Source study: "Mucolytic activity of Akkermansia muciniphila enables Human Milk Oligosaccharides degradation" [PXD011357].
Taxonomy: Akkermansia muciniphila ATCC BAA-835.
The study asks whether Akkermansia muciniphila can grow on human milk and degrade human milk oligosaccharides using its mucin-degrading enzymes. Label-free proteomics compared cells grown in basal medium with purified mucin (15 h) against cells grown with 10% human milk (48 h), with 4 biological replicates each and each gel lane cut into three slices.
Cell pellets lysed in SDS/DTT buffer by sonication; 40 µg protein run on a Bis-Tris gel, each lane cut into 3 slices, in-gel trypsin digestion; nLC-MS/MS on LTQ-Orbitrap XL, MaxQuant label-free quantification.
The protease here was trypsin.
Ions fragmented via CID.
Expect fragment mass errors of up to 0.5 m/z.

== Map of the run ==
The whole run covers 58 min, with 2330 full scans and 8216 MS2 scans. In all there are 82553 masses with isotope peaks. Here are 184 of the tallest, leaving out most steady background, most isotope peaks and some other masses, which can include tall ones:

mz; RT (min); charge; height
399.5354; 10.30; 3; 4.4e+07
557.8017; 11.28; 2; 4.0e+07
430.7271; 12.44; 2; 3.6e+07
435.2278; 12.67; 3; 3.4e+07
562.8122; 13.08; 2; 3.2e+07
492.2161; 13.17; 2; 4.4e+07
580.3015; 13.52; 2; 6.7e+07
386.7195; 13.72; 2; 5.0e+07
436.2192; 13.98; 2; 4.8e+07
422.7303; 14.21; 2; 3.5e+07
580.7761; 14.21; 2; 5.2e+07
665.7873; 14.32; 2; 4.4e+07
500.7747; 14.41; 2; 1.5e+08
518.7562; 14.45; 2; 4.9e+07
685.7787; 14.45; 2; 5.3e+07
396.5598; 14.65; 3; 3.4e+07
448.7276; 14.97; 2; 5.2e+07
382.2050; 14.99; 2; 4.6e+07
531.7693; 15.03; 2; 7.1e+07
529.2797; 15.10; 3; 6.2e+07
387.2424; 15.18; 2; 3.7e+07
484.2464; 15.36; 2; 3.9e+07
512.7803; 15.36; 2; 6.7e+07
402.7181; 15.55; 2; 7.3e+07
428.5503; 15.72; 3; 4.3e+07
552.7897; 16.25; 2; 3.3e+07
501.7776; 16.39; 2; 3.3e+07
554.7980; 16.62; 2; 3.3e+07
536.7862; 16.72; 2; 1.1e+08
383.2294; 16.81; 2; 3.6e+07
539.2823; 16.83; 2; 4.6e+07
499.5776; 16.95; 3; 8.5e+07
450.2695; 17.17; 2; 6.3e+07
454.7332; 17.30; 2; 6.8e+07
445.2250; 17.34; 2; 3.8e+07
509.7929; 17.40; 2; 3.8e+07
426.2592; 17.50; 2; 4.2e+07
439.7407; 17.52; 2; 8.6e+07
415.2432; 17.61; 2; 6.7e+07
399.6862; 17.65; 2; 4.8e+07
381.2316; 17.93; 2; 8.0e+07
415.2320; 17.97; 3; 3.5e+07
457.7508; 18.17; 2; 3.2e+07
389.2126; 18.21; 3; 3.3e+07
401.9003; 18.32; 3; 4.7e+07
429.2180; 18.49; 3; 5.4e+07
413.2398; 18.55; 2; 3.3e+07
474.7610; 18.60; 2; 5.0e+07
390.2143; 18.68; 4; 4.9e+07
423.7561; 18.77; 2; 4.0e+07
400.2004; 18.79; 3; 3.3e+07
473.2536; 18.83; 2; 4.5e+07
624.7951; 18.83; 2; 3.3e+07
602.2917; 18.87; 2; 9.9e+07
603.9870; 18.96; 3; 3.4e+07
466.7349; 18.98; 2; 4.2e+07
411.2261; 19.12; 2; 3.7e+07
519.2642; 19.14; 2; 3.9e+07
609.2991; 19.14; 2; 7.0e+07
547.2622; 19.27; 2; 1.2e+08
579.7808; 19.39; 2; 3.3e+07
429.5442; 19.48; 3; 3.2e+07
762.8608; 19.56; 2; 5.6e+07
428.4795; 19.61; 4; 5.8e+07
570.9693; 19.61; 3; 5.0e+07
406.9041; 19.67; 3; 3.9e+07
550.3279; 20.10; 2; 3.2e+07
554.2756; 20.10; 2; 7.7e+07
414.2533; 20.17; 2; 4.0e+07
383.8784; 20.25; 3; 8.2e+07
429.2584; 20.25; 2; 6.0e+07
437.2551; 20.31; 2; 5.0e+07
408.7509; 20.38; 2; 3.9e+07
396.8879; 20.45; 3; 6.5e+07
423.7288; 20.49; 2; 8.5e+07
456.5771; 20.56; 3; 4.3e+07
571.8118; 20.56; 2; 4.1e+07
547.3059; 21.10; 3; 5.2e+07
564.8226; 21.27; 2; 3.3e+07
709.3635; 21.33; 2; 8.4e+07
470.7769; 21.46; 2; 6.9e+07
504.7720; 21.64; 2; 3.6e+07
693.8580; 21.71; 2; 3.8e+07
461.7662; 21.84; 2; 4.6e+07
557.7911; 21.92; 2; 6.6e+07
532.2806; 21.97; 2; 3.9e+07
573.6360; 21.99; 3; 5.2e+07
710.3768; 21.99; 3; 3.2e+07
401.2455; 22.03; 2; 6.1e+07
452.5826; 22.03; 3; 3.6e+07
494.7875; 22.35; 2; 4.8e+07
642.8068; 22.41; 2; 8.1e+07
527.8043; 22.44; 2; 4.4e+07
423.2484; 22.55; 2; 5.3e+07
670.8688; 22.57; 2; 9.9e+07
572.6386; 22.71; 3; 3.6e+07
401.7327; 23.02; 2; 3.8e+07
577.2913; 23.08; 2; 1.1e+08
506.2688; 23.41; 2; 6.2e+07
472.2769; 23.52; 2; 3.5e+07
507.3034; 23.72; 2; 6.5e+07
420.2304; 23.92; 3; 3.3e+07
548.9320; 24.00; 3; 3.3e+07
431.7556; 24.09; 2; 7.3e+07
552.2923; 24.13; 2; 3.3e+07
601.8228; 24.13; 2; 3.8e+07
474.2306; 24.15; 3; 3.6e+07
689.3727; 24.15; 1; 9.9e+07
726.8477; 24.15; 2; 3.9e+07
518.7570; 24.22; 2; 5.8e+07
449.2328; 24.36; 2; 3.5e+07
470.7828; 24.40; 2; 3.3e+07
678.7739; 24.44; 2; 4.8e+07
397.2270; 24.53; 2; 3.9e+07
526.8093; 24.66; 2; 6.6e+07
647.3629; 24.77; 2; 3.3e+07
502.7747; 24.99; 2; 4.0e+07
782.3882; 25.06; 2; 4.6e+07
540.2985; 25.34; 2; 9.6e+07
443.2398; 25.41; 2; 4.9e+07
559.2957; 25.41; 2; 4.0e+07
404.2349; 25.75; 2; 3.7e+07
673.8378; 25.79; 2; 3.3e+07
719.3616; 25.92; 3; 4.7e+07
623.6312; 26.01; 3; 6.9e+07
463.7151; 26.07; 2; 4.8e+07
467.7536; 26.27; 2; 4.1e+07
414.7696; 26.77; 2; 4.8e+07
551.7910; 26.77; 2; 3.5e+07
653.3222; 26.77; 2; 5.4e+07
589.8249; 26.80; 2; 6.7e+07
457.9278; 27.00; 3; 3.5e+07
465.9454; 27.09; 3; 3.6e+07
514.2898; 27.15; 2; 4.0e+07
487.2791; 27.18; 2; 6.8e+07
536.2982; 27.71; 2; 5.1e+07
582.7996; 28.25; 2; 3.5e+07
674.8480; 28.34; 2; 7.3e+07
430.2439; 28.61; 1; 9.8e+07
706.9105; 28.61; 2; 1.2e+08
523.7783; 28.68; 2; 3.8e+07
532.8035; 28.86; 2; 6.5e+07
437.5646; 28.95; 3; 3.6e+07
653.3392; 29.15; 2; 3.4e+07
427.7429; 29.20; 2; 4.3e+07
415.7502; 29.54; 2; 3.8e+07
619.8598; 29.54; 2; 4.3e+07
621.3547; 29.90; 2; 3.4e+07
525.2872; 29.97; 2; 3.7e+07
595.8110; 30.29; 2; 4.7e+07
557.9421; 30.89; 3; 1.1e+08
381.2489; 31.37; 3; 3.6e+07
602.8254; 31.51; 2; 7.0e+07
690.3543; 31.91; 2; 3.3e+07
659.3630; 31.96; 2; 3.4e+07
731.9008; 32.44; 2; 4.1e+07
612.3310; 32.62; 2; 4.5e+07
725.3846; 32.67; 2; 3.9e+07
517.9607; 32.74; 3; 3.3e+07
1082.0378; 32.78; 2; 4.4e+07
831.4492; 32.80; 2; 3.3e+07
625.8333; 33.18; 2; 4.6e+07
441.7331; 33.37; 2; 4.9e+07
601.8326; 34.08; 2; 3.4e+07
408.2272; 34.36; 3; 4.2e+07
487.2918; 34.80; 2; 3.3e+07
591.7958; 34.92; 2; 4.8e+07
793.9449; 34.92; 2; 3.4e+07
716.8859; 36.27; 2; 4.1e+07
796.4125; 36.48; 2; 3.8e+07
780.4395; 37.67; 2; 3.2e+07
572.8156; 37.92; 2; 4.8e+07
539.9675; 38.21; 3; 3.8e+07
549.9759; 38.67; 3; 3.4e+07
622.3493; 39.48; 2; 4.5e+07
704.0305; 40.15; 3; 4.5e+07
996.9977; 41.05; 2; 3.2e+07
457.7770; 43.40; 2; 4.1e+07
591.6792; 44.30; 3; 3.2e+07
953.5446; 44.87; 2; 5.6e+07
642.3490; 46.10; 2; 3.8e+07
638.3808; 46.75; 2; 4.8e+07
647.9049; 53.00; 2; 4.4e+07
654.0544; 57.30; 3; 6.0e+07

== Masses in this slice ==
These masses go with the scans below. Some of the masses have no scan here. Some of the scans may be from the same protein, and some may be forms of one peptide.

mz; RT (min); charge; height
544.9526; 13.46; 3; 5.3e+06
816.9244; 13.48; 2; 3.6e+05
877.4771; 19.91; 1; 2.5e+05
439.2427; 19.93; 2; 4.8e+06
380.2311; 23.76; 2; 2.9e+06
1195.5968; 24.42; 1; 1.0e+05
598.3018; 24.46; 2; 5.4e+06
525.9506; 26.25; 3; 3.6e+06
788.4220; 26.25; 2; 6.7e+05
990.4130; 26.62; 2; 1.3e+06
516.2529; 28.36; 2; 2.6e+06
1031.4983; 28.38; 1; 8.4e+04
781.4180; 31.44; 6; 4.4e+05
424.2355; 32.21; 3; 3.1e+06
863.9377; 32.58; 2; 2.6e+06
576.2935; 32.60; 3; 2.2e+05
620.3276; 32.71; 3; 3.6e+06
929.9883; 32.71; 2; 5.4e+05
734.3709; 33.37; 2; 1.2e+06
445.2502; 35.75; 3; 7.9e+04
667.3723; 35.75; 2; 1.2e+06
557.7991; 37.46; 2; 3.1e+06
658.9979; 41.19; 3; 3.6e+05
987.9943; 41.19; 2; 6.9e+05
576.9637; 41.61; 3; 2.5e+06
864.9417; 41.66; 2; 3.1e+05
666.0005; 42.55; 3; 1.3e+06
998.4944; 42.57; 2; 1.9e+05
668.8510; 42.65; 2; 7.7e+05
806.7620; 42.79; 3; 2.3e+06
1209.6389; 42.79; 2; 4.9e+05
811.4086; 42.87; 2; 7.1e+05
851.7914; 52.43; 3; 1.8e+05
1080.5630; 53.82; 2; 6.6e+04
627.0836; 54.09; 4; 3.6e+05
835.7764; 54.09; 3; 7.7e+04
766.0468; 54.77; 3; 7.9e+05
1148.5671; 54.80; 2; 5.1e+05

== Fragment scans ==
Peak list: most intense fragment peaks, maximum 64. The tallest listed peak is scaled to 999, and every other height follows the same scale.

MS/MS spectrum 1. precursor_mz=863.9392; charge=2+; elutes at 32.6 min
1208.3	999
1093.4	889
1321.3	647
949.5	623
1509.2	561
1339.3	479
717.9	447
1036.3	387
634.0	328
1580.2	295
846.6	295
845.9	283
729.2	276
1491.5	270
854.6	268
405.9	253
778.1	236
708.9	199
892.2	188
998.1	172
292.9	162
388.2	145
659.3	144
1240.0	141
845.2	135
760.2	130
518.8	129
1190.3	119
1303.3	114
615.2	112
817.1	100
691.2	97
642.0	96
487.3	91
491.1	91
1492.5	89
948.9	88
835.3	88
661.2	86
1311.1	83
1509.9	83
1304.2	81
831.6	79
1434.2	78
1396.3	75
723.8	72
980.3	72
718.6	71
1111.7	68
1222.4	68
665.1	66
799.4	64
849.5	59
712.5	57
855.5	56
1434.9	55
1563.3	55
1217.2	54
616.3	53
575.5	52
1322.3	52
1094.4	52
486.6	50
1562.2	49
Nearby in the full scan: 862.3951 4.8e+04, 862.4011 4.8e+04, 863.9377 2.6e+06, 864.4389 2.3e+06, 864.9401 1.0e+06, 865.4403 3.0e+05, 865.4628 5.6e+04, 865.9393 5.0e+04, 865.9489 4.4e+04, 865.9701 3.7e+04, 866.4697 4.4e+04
Identified fragments: y6 at 615.2, y7 at 729.2, y8 at 892.2, y10 at 1036.3, y10++ at 518.8, y11 at 1093.4, y12 at 1208.3, y13 at 1321.3, y13++ at 661.2, y14++ at 717.9, b2 at 292.9, b3 at 405.9, b5 at 634.0, b6 at 691.2, b7 at 778.1, b8 at 835.3, b9 at 998.1, b12 at 1339.3, b13 at 1396.3, y12-H2O at 1190.3, y13-H2O at 1303.3, b7-H2O at 760.2, b8-H2O at 817.1, b9-H2O at 980.3, b11-H2O at 1222.4, b14-H2O at 1491.5, a4 at 491.1, parent-H2O++ at 854.6, y6 iso1 at 616.3, y11 iso1 at 1094.4, y13-H2O iso1 at 1304.2, b14-H2O iso1 at 1492.5
Candidate: YELLDGSGYNQVGIAK
Confidence: 0.99
Source protein: Verru_Chthon cassette protein A (Amuc_0172, B2ULX2)

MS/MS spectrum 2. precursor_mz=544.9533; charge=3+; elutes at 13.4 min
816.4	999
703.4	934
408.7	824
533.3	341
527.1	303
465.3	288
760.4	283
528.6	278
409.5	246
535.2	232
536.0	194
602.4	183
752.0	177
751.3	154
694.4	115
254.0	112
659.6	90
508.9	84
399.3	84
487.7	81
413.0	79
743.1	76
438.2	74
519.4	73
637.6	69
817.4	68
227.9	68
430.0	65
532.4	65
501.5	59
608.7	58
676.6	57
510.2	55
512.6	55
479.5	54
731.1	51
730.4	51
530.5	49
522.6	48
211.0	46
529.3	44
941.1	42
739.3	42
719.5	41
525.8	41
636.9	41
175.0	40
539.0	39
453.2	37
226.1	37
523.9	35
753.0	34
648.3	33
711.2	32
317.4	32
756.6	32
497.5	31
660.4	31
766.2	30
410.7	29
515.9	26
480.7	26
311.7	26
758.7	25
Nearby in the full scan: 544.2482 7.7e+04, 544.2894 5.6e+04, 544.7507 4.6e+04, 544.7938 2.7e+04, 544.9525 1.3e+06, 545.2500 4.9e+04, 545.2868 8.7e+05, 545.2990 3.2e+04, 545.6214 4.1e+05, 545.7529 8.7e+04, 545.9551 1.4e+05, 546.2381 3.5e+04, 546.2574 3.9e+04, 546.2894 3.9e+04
Identified fragments: y10++ at 530.5, y12++ at 602.4, y13++ at 659.6, y14++ at 703.4, y15++ at 760.4, b13++ at 636.9, y14-H2O++ at 694.4, b11-H2O++ at 536.0
Candidate: LNSDGSTVKGEPSTLK
Confidence: 0.99
Source protein: Verru_Chthon cassette protein A (Amuc_0172, B2ULX2)

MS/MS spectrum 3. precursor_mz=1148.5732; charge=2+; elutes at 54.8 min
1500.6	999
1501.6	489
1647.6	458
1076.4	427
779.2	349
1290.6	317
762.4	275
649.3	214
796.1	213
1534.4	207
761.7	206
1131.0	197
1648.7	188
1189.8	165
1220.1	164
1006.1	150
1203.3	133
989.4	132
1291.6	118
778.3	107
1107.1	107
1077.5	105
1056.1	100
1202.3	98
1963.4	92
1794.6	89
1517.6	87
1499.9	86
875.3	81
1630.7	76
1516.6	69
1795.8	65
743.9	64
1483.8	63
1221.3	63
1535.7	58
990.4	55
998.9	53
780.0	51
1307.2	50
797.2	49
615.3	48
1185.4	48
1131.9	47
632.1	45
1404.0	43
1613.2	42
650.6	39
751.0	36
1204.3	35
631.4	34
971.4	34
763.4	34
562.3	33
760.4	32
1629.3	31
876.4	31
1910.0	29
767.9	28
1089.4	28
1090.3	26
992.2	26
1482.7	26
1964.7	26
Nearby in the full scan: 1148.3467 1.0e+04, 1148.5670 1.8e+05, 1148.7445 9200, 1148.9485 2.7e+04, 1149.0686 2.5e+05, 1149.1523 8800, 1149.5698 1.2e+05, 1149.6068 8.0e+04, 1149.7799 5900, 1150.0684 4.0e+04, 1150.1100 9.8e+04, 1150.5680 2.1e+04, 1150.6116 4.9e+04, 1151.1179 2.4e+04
Identified fragments: y5 at 562.3, y7 at 762.4, y8 at 875.3, y10 at 1076.4, y12 at 1290.6, y14 at 1500.6, y15 at 1647.6, y16 at 1794.6, y17 at 1910.0, y18++ at 998.9, y19++ at 1056.1, b7 at 796.1, b9 at 1006.1, b10 at 1107.1, b14 at 1534.4, y9-H2O at 971.4, y14-H2O at 1482.7, b7-H2O at 778.3, b7-NH3 at 779.2, b10-H2O at 1089.4, b11-H2O at 1202.3, b11-NH3 at 1203.3, b14-H2O at 1516.6, b14-NH3 at 1517.6, y6 or b6 at 649.3, y9 or b9-NH3 at 989.4, y7 iso1 at 763.4, b7-NH3 iso1 at 780.0, b7 iso1 at 797.2, y8 iso1 at 876.4, y10 iso1 at 1077.5, b11-NH3 iso1 at 1204.3, y12 iso1 at 1291.6, y14 iso1 at 1501.6, y15 iso1 at 1648.7, y16 iso1 at 1795.8
Candidate: NANSDFFPITISNILSNDGTR
Confidence: 0.90
Source protein: Verru_Chthon cassette protein A (Amuc_0172, B2ULX2)

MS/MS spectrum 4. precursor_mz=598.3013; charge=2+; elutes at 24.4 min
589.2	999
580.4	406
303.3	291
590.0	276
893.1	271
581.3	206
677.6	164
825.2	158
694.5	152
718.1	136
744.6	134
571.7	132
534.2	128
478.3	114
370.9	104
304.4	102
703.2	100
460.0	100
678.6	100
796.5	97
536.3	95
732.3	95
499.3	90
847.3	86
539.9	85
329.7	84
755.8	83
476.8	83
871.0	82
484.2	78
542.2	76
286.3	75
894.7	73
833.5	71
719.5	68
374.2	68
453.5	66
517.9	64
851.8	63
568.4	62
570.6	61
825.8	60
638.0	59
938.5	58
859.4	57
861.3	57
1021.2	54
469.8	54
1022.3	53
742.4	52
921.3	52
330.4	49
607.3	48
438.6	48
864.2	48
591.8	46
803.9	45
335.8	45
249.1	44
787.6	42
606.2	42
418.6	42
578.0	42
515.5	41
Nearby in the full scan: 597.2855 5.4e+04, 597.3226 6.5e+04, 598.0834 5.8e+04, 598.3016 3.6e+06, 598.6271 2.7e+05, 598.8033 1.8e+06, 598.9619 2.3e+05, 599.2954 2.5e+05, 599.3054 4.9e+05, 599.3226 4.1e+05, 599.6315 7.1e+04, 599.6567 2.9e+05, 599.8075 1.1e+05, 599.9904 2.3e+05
Identified fragments: y4 at 478.3, y7 at 825.2, y8 at 938.5, b4 at 370.9, b7 at 718.1, y4-H2O at 460.0, y8-NH3 at 921.3
Candidate: ASVIFAEDTSR
Confidence: 0.99
Source protein: Verru_Chthon cassette protein A (Amuc_0172, B2ULX2)

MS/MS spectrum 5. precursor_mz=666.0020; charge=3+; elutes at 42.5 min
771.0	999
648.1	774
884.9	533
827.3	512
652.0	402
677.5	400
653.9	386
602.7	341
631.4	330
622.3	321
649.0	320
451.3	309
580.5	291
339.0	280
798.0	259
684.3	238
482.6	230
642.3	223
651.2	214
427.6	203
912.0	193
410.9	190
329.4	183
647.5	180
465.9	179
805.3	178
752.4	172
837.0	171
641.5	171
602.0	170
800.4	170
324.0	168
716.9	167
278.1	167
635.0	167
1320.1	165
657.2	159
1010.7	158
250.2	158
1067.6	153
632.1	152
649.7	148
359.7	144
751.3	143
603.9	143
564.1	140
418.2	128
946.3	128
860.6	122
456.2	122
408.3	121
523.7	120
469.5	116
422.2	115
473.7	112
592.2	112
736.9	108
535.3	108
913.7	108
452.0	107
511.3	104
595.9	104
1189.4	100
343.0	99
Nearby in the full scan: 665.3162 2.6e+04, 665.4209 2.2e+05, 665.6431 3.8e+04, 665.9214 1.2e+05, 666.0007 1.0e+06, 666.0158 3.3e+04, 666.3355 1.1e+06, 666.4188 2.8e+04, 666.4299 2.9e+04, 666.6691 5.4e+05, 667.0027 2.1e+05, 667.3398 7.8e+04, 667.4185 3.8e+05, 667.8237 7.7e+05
Identified fragments: y3 at 451.3, y4 at 580.5, y5 at 677.5, y10++ at 632.1, y12++ at 771.0, y13++ at 827.3, y14++ at 884.9, b4 at 456.2
Candidate: DLNIMFSQEKLPEEFR
Confidence: 0.99
Source protein: Verru_Chthon cassette protein A (Amuc_0172, B2ULX2)

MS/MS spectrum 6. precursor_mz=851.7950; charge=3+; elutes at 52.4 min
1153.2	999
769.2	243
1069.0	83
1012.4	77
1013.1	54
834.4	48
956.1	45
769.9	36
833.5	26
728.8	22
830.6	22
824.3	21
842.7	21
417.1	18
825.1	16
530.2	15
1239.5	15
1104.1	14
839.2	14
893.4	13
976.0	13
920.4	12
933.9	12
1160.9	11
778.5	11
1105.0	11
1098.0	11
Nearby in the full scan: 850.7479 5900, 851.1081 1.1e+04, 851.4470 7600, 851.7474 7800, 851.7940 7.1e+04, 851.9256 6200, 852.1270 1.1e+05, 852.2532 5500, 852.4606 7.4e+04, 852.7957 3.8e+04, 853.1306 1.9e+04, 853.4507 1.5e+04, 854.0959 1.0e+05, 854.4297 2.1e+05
Identified fragments: y14++ at 842.7, y16++ at 956.1, y17++ at 1012.4, y18++ at 1069.0, y20++ at 1153.2, y20+++ at 769.2, y14-H2O++ at 833.5
Candidate: TM[+15.9949]PAILNLNWGAWEKPLVDQIK
Confidence: 0.90
Source protein: Verru_Chthon cassette protein A (Amuc_0172, B2ULX2)

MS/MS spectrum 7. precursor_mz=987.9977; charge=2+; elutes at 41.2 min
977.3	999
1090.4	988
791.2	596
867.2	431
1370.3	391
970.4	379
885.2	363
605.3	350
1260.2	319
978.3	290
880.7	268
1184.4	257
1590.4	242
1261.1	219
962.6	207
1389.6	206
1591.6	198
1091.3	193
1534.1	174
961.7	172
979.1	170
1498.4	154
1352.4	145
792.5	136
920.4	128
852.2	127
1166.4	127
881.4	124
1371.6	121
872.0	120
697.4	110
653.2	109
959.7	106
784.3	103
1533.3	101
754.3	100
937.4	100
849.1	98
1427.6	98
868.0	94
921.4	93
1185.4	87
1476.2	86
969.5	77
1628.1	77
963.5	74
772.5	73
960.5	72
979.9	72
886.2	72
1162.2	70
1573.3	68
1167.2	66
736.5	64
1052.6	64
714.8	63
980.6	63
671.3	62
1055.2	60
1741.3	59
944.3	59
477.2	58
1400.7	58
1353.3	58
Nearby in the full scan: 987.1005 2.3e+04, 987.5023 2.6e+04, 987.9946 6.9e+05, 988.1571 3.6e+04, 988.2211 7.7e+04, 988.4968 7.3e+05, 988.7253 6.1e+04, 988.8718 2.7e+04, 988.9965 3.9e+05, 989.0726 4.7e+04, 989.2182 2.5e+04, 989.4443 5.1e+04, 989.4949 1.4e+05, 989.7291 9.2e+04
Identified fragments: y4 at 477.2, y6 at 605.3, y7 at 791.2, y8 at 920.4, y9 at 977.3, y10 at 1090.4, y12 at 1260.2, y13 at 1389.6, y16 at 1590.4, y17++ at 852.2, y18++ at 880.7, b9 at 772.5, b10 at 885.2, b13 at 1184.4, b14 at 1370.3, b15 at 1427.6, b16 at 1498.4, y18-H2O++ at 872.0, b8-H2O at 697.4, b9-H2O at 754.3, b10-H2O at 867.2, b13-H2O at 1166.4, b14-H2O at 1352.4, b10 iso1 at 886.2, y8 iso1 at 921.4, y9 iso1 at 978.3, y10 iso1 at 1091.3, b13-H2O iso1 at 1167.2, b13 iso1 at 1185.4, y12 iso1 at 1261.1, b14-H2O iso1 at 1353.3, y16 iso1 at 1591.6
Candidate: LTGIGGSEGILGEWGAENSK
Confidence: 0.99
Source protein: Glycosyl transferase family 51 (Amuc_2122, B2UPQ3)

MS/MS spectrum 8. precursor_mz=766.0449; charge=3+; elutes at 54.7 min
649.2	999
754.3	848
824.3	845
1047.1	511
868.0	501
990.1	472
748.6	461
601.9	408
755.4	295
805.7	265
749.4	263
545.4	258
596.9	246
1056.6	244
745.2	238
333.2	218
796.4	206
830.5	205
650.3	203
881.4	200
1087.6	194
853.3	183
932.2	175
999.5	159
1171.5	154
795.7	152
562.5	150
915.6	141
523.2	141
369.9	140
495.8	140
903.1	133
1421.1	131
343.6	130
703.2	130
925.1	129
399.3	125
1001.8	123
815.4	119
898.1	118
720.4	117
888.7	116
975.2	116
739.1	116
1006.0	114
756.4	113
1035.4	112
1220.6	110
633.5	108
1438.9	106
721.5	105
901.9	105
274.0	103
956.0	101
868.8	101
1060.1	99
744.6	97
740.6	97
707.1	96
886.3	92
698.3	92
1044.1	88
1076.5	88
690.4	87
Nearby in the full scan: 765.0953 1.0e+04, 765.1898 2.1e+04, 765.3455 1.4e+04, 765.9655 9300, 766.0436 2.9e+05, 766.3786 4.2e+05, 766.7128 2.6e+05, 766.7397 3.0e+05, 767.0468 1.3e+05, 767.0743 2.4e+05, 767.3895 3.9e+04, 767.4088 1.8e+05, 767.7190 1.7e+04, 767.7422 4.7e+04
Same neutral mass as scan 3, at another charge and at about the same time. Recurring here: scan 3's b7, y5 and y10.
Identified fragments: y3 at 333.2, y5 at 562.5, y10 at 1076.5, y16++ at 898.1, y17++ at 956.0, b7 at 796.4, b11 at 1220.6, b16++ at 868.0, b17++ at 925.1, y18-H2O++ at 990.1, y19-H2O++ at 1047.1, b11-H2O++ at 601.9, y6 or b6 at 649.2, y15++ or b15++ at 824.3
Candidate: NANSDFFPITISNILSNDGTR
Confidence: 0.90
Source protein: Verru_Chthon cassette protein A (Amuc_0172, B2ULX2)

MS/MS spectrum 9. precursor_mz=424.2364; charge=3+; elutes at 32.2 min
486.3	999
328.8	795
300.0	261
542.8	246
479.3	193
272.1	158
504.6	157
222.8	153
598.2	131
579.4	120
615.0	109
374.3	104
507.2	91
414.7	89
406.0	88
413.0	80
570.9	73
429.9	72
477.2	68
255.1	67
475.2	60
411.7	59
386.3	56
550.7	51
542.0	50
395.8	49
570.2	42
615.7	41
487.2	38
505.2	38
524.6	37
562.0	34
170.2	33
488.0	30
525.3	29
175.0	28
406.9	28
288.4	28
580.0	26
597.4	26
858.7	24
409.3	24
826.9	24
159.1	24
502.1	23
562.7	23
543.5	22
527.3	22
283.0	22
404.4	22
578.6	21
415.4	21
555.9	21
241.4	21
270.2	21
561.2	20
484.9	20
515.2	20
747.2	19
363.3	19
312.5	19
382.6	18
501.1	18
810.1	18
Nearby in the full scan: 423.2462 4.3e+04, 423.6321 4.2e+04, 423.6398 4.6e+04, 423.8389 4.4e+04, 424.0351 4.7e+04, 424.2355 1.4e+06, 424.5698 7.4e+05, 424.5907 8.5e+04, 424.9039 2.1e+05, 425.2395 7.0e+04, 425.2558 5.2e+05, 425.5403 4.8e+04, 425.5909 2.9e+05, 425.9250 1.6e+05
Identified fragments: y1 at 175.0, y3++ at 222.8, y5++ at 328.8, y8++ at 486.3, y9++ at 542.8, b2 at 300.0, b3 at 413.0, b5 at 615.0, a2 at 272.1
Candidate: WLISDPDLRR
Confidence: 0.99
Source protein: Verru_Chthon cassette protein A (Amuc_0172, B2ULX2)

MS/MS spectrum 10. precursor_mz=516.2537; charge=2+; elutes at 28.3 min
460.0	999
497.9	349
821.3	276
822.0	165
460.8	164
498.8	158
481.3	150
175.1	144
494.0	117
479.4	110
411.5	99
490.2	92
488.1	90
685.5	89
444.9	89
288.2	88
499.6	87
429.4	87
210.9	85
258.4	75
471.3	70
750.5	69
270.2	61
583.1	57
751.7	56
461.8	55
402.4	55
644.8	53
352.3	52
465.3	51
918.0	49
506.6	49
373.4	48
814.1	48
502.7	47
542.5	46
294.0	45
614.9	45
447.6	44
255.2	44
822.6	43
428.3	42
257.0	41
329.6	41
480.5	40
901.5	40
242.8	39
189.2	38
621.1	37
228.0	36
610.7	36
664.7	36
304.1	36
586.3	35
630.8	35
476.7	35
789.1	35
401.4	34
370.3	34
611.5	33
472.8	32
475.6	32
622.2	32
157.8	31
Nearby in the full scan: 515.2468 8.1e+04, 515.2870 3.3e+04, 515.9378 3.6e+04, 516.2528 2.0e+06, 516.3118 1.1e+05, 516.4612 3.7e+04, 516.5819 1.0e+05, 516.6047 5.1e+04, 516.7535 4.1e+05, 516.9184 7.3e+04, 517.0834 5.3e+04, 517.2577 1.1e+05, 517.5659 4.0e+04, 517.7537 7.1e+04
Identified fragments: y1 at 175.1, y2 at 304.1, y3 at 490.2, y4 at 621.1, y6 at 821.3, y7++ at 460.0, b2 at 210.9
Candidate: LPAEMWER
Confidence: 0.99
Source protein: Verru_Chthon cassette protein A (Amuc_0172, B2ULX2)

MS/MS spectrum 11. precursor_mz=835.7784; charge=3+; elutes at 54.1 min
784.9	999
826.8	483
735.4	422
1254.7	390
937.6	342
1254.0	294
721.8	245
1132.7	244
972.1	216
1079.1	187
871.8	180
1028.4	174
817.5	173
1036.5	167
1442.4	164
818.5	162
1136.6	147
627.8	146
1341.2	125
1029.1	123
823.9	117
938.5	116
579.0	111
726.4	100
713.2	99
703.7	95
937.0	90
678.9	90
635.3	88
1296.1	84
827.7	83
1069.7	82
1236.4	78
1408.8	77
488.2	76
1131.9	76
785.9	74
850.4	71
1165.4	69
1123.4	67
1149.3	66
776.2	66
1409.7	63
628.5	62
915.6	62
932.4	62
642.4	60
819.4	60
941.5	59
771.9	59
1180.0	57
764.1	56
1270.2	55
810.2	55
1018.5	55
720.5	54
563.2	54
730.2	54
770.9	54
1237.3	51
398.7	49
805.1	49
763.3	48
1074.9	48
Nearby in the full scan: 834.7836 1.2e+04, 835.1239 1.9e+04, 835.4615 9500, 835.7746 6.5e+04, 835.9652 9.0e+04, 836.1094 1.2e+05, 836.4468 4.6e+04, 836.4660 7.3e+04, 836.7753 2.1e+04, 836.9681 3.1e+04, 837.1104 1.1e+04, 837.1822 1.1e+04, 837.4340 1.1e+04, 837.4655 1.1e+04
Identified fragments: y5 at 563.2, y7 at 763.3, y8 at 850.4, y9 at 937.6, y10 at 1036.5, y17++ at 932.4, y21++ at 1132.7, b6 at 642.4, b10++ at 579.0, b11++ at 635.3, b12++ at 678.9, b13++ at 735.4, b14++ at 784.9, b16++ at 871.8, b17++ at 915.6, b18++ at 972.1, b19++ at 1028.4, b20++ at 1079.1, b21++ at 1136.6, b13-H2O++ at 726.4, y9 iso1 at 938.5
Candidate: LKDLGDVYHDISLVSSSLLTDSK
Confidence: 0.99
Source protein: Verru_Chthon cassette protein A (Amuc_0172, B2ULX2)

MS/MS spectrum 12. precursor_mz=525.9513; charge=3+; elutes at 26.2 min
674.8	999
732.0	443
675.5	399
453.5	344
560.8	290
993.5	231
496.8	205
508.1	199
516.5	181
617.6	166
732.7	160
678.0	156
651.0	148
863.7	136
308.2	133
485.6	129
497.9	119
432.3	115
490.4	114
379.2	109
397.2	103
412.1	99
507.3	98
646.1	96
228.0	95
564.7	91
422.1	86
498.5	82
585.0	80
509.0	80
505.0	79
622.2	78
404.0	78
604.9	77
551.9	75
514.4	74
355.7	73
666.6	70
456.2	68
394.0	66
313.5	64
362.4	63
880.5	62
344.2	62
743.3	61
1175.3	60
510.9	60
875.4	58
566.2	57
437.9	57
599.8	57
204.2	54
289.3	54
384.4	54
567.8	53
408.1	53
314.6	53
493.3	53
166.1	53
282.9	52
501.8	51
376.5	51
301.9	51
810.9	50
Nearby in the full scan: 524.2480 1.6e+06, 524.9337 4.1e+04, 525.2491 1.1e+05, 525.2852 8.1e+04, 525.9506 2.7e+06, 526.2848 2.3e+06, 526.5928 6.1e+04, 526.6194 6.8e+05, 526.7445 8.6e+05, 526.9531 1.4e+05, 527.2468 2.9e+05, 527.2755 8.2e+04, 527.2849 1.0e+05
Identified fragments: y3 at 453.5, y7 at 863.7, y7++ at 432.3, y9++ at 560.8, y10++ at 617.6, y11++ at 674.8, y12++ at 732.0, b7-H2O++ at 397.2
Candidate: INDLEKPSIIYDR
Confidence: 0.99
Source protein: Glycosyl transferase family 51 (Amuc_2122, B2UPQ3)

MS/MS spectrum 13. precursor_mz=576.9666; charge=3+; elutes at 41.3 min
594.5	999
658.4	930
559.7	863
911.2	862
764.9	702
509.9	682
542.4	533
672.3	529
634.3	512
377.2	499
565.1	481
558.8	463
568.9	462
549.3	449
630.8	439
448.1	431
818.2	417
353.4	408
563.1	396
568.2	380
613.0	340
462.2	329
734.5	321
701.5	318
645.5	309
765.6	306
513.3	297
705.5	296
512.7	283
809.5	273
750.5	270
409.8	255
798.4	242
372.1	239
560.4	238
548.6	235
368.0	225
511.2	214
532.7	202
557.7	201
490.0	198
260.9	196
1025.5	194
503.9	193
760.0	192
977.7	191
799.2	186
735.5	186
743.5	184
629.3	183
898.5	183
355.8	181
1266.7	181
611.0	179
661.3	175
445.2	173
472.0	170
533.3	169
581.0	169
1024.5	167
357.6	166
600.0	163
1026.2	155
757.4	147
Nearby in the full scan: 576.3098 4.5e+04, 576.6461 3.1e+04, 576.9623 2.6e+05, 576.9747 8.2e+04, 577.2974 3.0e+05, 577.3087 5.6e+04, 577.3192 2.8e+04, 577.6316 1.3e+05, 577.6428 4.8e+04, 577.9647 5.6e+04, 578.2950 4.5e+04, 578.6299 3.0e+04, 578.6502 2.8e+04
Identified fragments: y3 at 377.2, y5 at 634.3, y7 at 818.2, y7++ at 409.8, y10++ at 558.8, y14++ at 764.9, b6 at 613.0, b8 at 798.4, b9 at 911.2, b10 at 1024.5, b10++ at 512.7, b11++ at 548.6, b14++ at 734.5, b10-H2O++ at 503.9
Candidate: ISPAMINALIAQEDSR
Confidence: 0.90
Source protein: Glycosyl transferase family 51 (Amuc_2122, B2UPQ3)

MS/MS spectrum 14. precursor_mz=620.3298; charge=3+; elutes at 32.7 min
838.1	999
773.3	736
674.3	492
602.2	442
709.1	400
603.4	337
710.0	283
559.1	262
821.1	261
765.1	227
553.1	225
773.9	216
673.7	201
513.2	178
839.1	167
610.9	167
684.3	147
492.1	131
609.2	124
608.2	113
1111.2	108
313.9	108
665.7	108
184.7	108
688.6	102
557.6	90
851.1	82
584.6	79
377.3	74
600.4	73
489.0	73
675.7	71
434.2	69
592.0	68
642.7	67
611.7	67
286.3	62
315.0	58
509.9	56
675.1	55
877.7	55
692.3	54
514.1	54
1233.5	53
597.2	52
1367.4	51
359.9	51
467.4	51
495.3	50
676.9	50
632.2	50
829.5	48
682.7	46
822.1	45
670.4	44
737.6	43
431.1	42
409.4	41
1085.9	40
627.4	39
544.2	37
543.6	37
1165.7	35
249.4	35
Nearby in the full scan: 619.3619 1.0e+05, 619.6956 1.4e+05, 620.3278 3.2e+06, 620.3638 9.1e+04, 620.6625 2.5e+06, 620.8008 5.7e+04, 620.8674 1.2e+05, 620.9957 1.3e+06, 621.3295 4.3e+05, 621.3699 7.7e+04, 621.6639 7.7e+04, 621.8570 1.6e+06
Identified fragments: y4 at 492.1, y10 at 1233.5, y11++ at 674.3, y12++ at 709.1, y13++ at 773.3, y14++ at 838.1, y14+++ at 559.1, b2 at 184.7, b3 at 313.9, b5 at 513.2, b10 at 1111.2, b12 at 1367.4, b12++ at 684.3, y5-H2O at 602.2, y9-H2O++ at 543.6, b6-NH3 at 609.2, y9++ or y14-H2O+++ at 553.1, b6-H2O or y10-H2O++ at 608.2, b5 iso1 at 514.1
Candidate: ALEQALENIEKQPGYR
Confidence: 0.99
Source protein: Glycosyl transferase family 51 (Amuc_2122, B2UPQ3)

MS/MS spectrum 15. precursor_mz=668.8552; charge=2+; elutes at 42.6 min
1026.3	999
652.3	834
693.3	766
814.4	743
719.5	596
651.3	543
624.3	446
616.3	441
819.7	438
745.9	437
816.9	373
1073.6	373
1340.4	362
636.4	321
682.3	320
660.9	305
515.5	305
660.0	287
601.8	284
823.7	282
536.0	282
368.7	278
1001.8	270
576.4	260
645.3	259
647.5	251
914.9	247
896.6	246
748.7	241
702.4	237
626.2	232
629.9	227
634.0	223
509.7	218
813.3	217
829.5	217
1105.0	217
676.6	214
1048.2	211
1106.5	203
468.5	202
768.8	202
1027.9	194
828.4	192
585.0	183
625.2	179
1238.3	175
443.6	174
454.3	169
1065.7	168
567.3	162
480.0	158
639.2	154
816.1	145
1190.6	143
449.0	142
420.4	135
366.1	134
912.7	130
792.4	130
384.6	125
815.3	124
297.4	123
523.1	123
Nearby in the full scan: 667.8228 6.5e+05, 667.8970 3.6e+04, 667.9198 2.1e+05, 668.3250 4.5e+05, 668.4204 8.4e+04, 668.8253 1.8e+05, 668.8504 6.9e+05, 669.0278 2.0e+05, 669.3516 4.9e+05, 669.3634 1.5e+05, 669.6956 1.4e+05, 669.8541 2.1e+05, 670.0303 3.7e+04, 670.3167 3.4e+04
Identified fragments: y4 at 523.1, y5 at 636.4, y6 at 693.3, y7 at 792.4, y9 at 1026.3, b7 at 814.4, b10 at 1190.6, b5-H2O at 626.2, b9-H2O at 1073.6, parent-H2O++ at 660.0, b7 iso1 at 815.3
Candidate: FYSFVGLNYVK
Confidence: 0.98
Source protein: Verru_Chthon cassette protein A (Amuc_0172, B2ULX2)

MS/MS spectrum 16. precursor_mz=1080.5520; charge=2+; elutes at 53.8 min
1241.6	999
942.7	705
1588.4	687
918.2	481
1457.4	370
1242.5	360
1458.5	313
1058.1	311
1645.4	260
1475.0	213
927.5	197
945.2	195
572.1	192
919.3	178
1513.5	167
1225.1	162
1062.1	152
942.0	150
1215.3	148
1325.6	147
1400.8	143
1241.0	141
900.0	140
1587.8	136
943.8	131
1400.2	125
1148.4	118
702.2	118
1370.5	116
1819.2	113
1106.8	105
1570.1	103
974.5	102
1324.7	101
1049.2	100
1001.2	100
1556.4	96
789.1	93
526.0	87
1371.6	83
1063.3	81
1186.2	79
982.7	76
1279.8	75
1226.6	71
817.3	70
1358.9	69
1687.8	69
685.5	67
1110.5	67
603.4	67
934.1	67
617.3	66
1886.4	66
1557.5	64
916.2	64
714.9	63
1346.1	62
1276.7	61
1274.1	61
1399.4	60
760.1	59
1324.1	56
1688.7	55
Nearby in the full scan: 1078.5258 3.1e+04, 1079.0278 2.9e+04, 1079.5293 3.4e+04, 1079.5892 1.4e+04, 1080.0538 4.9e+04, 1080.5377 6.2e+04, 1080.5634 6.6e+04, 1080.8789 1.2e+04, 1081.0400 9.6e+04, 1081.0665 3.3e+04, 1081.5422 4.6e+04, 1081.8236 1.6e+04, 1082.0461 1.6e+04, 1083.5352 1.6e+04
Identified fragments: y5 at 572.1, y10 at 1215.3, y12 at 1400.2, y13 at 1513.5, b7 at 760.1, b8 at 817.3, b9 at 945.2, b11 at 1186.2, b14 at 1588.4, b15 at 1645.4, b13-H2O at 1457.4, a8 at 789.1, b13-H2O iso1 at 1458.5
Candidate: FSLEVALGQLQC[+57.0215]ELGPDQR
Confidence: 0.90
Source protein: Verru_Chthon cassette protein A (Amuc_0172, B2ULX2)

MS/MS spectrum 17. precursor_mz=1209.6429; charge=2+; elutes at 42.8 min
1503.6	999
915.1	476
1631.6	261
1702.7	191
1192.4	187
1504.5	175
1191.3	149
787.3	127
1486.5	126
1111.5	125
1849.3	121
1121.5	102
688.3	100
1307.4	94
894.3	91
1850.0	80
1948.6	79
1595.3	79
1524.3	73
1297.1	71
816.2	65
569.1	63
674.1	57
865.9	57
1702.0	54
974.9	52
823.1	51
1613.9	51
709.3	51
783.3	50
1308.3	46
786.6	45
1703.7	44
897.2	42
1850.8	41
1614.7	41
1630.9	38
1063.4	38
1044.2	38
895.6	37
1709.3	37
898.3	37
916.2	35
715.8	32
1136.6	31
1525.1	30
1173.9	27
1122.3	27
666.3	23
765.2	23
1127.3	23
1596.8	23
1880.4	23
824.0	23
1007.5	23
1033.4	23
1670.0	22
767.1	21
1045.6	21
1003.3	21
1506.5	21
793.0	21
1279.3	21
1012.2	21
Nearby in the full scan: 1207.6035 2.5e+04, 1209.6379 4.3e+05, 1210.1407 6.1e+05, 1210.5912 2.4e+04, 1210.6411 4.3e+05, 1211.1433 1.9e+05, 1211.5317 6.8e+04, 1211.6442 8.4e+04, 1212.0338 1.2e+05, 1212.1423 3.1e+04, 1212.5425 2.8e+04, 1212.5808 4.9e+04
Identified fragments: y6 at 709.3, y7 at 823.1, y8 at 894.3, y9 at 1007.5, y10 at 1121.5, y12 at 1307.4, y14 at 1503.6, y15 at 1631.6, y15++ at 816.2, y16 at 1702.7, y17 at 1850.0, y18++ at 974.9, b6 at 569.1, b8 at 787.3, b9 at 915.1, b10 at 1012.2, b11 at 1111.5, y11-NH3 at 1191.3, y14-NH3 at 1486.5, b9-H2O at 897.2, b12-H2O at 1192.4, a7 at 688.3, y7 iso1 at 824.0, b9 iso1 at 916.2, y10 iso1 at 1122.3, y12 iso1 at 1308.3, y14 iso1 at 1504.5, y16 iso1 at 1703.7
Candidate: AGEIVVFAQPVVSNIANGNEVYK
Confidence: 0.99
Source protein: Verru_Chthon cassette protein A (Amuc_0172, B2ULX2)

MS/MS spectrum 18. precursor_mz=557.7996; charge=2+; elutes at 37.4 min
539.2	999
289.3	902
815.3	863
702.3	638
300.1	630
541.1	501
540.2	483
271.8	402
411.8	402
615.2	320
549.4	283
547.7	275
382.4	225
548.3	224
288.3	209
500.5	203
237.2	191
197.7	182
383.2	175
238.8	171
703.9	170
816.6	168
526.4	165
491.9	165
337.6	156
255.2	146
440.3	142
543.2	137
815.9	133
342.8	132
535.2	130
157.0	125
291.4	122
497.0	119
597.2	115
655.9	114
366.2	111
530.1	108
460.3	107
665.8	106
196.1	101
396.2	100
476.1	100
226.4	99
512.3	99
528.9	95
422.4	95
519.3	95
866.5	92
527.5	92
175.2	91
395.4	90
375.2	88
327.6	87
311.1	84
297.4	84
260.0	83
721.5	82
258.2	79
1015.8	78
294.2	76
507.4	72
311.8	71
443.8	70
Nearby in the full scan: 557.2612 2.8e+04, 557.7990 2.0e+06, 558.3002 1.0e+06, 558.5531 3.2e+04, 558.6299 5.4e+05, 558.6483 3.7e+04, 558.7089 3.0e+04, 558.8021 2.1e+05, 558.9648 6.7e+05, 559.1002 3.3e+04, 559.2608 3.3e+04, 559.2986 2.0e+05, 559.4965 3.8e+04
Identified fragments: y1 at 175.2, y2 at 288.3, y5 at 615.2, y6 at 702.3, y7 at 815.3, b2 at 300.1, y1-H2O at 157.0, y4 or b4 at 500.5, b5-H2O or y5-H2O at 597.2
Candidate: WLISDPDLR
Confidence: 0.99
Source protein: Verru_Chthon cassette protein A (Amuc_0172, B2ULX2)

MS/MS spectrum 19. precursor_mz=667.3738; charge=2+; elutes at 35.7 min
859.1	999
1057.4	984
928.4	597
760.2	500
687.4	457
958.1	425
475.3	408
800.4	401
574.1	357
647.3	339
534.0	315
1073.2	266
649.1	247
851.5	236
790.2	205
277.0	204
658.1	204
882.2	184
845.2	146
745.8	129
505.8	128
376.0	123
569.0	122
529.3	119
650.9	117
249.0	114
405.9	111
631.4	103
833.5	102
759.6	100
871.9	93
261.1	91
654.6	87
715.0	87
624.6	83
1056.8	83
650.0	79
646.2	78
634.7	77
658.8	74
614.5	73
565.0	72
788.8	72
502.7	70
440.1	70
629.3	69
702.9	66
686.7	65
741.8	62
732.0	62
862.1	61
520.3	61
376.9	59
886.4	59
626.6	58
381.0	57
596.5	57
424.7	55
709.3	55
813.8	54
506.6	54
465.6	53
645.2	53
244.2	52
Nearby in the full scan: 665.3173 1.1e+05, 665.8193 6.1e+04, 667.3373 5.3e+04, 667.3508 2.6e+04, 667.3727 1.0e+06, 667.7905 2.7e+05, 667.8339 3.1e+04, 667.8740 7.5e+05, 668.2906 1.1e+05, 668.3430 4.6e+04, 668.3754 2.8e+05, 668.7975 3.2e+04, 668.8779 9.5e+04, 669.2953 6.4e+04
Identified fragments: y2 at 261.1, y3 at 376.0, y4 at 475.3, y5 at 574.1, y6 at 687.4, y7 at 800.4, y9 at 928.4, y10 at 1057.4, y10++ at 529.3, b2 at 277.0, b3 at 405.9, b5 at 534.0, b6 at 647.3, b7 at 760.2, b8 at 859.1, b10 at 1073.2, b6-H2O at 629.3, a2 at 249.0, parent-H2O++ at 658.1
Candidate: YLEGALLVVDNK
Confidence: 0.99
Source protein: Glycosyl transferase family 51 (Amuc_2122, B2UPQ3)

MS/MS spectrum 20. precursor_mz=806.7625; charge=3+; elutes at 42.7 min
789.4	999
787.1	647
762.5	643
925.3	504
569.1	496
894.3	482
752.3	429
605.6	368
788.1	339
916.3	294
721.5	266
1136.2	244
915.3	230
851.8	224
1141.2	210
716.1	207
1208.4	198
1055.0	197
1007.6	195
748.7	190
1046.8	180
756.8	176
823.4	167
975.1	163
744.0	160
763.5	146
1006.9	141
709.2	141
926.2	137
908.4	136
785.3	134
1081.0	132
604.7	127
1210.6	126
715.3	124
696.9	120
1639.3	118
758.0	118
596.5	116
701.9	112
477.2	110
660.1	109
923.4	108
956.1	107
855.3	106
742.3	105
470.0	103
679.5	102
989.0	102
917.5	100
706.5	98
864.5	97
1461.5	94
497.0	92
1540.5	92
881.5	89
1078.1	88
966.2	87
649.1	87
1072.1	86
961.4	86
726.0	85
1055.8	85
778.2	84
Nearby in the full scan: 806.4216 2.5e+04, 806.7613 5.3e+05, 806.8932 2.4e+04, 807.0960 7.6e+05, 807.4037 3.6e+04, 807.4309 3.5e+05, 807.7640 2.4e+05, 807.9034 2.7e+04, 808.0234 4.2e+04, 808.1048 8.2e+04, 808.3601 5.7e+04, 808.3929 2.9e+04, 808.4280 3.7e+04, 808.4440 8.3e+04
Same neutral mass as scan 17, in a different charge state and at about the same time. Recurring here: scan 17's b6, b8, b9, y6, y7, y8, y9 and y18++.
Identified fragments: y6 at 709.2, y7 at 823.4, y8 at 894.3, y9 at 1007.6, y11 at 1208.4, y11++ at 604.7, y14++ at 752.3, y16++ at 851.8, y17++ at 925.3, y18++ at 975.1, y20++ at 1081.0, b5 at 470.0, b6 at 569.1, b7 at 716.1, b8 at 787.1, b9 at 915.3, b12 at 1210.6, b12++ at 605.6, b13++ at 649.1, b14++ at 706.5, b15++ at 762.5, b17++ at 855.3, b21++ at 1055.0, b16-H2O++ at 789.4, b8 iso1 at 788.1
Candidate: AGEIVVFAQPVVSNIANGNEVYK
Confidence: 0.99
Source protein: Verru_Chthon cassette protein A (Amuc_0172, B2ULX2)

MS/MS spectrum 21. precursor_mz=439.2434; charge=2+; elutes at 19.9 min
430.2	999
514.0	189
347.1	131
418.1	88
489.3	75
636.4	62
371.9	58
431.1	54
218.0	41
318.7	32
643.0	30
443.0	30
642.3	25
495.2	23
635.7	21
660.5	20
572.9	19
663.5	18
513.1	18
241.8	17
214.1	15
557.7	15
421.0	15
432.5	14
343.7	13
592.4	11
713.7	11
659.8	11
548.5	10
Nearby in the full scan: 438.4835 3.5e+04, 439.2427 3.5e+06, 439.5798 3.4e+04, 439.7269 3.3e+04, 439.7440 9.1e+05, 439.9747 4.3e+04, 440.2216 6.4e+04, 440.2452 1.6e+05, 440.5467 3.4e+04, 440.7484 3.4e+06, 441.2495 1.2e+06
Identified fragments: y2 at 218.0, y3 at 347.1, y4 at 418.1, y5 at 489.3, y6 at 636.4, y6++ at 318.7, b3-NH3 at 371.9, b4-NH3 at 443.0, b5-NH3 at 514.0, b6-H2O at 642.3, parent-H2O++ at 430.2
Candidate: QLFAAEAK
Confidence: 0.99
Source protein: Verru_Chthon cassette protein A (Amuc_0172, B2ULX2)

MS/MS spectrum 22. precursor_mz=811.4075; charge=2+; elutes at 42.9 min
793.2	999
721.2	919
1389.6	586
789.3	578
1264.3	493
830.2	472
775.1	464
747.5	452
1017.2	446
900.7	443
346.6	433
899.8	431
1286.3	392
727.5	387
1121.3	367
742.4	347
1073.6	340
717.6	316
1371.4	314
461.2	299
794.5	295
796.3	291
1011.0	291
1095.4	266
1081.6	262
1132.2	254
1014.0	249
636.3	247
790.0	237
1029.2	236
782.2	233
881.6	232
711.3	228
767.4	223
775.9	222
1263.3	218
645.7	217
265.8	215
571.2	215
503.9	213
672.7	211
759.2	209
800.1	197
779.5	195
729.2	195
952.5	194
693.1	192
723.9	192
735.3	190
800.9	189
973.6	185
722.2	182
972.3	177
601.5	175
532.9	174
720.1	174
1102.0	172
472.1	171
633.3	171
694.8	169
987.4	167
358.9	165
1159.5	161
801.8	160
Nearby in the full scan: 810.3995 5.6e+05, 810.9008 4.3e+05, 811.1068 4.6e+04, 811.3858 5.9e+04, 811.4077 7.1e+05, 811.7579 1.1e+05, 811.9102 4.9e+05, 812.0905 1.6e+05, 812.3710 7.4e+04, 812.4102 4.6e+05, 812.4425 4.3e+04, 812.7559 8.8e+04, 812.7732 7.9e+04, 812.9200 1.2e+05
Identified fragments: y6 at 717.6, b5-H2O at 472.1, b6-H2O at 571.2, b8-H2O at 759.2
Candidate: ALGTFVMGAGLMDPNK
Confidence: 0.90
Source protein: Verru_Chthon cassette protein A (Amuc_0172, B2ULX2)

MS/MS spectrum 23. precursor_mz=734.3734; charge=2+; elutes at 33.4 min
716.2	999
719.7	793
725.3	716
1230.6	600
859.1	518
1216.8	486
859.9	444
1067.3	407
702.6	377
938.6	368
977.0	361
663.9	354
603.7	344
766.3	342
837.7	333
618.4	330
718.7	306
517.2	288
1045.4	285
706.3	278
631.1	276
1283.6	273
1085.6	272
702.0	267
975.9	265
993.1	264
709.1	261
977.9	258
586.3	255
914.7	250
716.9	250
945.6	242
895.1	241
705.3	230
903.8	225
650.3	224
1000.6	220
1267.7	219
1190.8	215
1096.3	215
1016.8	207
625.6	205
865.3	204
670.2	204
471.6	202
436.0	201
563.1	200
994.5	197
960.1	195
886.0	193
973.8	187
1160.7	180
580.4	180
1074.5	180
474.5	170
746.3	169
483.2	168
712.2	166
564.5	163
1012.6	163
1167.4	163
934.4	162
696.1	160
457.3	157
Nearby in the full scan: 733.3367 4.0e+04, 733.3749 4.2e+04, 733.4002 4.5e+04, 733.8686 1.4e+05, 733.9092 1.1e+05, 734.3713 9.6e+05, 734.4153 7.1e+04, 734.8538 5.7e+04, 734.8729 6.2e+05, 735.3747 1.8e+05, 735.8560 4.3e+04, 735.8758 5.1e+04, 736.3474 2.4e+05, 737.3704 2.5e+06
Identified fragments: y6 at 766.3, y7 at 837.7, y8 at 938.6, y11 at 1267.7, b7 at 702.6, y5-NH3 at 586.3, parent-H2O++ at 725.3
Candidate: ISSEITAYLGEER
Confidence: 0.30
Source protein: Glycosyl transferase family 51 (Amuc_2122, B2UPQ3), if the peptide is right

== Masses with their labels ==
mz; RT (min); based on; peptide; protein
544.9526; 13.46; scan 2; LNSDGSTVKGEPSTLK; Verru_Chthon cassette protein A (B2ULX2)
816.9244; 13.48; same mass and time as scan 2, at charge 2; LNSDGSTVKGEPSTLK; Verru_Chthon cassette protein A (B2ULX2)
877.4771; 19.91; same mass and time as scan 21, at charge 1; QLFAAEAK; Verru_Chthon cassette protein A (B2ULX2)
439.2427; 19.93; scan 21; QLFAAEAK; Verru_Chthon cassette protein A (B2ULX2)
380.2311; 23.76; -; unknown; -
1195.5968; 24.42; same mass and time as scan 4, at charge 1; ASVIFAEDTSR; Verru_Chthon cassette protein A (B2ULX2)
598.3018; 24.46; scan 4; ASVIFAEDTSR; Verru_Chthon cassette protein A (B2ULX2)
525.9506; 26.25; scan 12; INDLEKPSIIYDR; Glycosyl transferase family 51 (B2UPQ3)
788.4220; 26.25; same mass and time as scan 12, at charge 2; INDLEKPSIIYDR; Glycosyl transferase family 51 (B2UPQ3)
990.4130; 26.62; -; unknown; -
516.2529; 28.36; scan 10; LPAEMWER; Verru_Chthon cassette protein A (B2ULX2)
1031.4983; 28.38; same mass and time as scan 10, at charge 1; LPAEMWER; Verru_Chthon cassette protein A (B2ULX2)
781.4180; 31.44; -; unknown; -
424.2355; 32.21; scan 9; WLISDPDLRR; Verru_Chthon cassette protein A (B2ULX2)
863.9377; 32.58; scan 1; YELLDGSGYNQVGIAK; Verru_Chthon cassette protein A (B2ULX2)
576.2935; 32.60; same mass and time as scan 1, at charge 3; YELLDGSGYNQVGIAK; Verru_Chthon cassette protein A (B2ULX2)
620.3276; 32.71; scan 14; ALEQALENIEKQPGYR; Glycosyl transferase family 51 (B2UPQ3)
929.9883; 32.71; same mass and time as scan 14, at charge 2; ALEQALENIEKQPGYR; Glycosyl transferase family 51 (B2UPQ3)
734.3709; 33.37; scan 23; ISSEITAYLGEER (only a guess); Glycosyl transferase family 51 (B2UPQ3), if the peptide is right
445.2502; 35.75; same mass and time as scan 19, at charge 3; YLEGALLVVDNK; Glycosyl transferase family 51 (B2UPQ3)
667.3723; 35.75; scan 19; YLEGALLVVDNK; Glycosyl transferase family 51 (B2UPQ3)
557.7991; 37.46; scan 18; WLISDPDLR; Verru_Chthon cassette protein A (B2ULX2)
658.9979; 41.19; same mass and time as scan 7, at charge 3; LTGIGGSEGILGEWGAENSK; Glycosyl transferase family 51 (B2UPQ3)
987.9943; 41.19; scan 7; LTGIGGSEGILGEWGAENSK; Glycosyl transferase family 51 (B2UPQ3)
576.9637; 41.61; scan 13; ISPAMINALIAQEDSR; Glycosyl transferase family 51 (B2UPQ3)
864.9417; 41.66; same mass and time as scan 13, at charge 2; ISPAMINALIAQEDSR; Glycosyl transferase family 51 (B2UPQ3)
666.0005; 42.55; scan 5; DLNIMFSQEKLPEEFR; Verru_Chthon cassette protein A (B2ULX2)
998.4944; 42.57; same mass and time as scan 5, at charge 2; DLNIMFSQEKLPEEFR; Verru_Chthon cassette protein A (B2ULX2)
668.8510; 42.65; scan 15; FYSFVGLNYVK; Verru_Chthon cassette protein A (B2ULX2)
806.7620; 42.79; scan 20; AGEIVVFAQPVVSNIANGNEVYK; Verru_Chthon cassette protein A (B2ULX2)
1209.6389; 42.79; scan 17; AGEIVVFAQPVVSNIANGNEVYK; Verru_Chthon cassette protein A (B2ULX2)
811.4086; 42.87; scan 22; ALGTFVMGAGLMDPNK; Verru_Chthon cassette protein A (B2ULX2)
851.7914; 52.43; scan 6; TM[+15.9949]PAILNLNWGAWEKPLVDQIK; Verru_Chthon cassette protein A (B2ULX2)
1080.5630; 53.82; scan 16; FSLEVALGQLQC[+57.0215]ELGPDQR; Verru_Chthon cassette protein A (B2ULX2)
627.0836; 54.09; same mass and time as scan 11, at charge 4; LKDLGDVYHDISLVSSSLLTDSK; Verru_Chthon cassette protein A (B2ULX2)
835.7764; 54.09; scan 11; LKDLGDVYHDISLVSSSLLTDSK; Verru_Chthon cassette protein A (B2ULX2)
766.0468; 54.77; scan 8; NANSDFFPITISNILSNDGTR; Verru_Chthon cassette protein A (B2ULX2)
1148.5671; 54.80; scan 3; NANSDFFPITISNILSNDGTR; Verru_Chthon cassette protein A (B2ULX2)

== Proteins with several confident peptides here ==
- Scans 1, 2, 3, 4, 5, 6, 8, 9, 10, 11, 15, 16, 17, 18, 20, 21 and 22: 15 peptides of Verru_Chthon cassette protein A (Amuc_0172, B2ULX2). These scans cover residues 51-58, 63-81, 137-146, 297-319, 326-341, 431-441, 547-585, 624-650, 672-687, 708-737 and 821-841 of its 1299 residues.
- Scans 7, 12, 13, 14 and 19: 5 peptides of Glycosyl transferase family 51 (Amuc_2122, B2UPQ3). These scans cover residues 62-74, 95-110, 330-345, 362-373 and 433-452 of its 829 residues. Scan 23 may belong here too.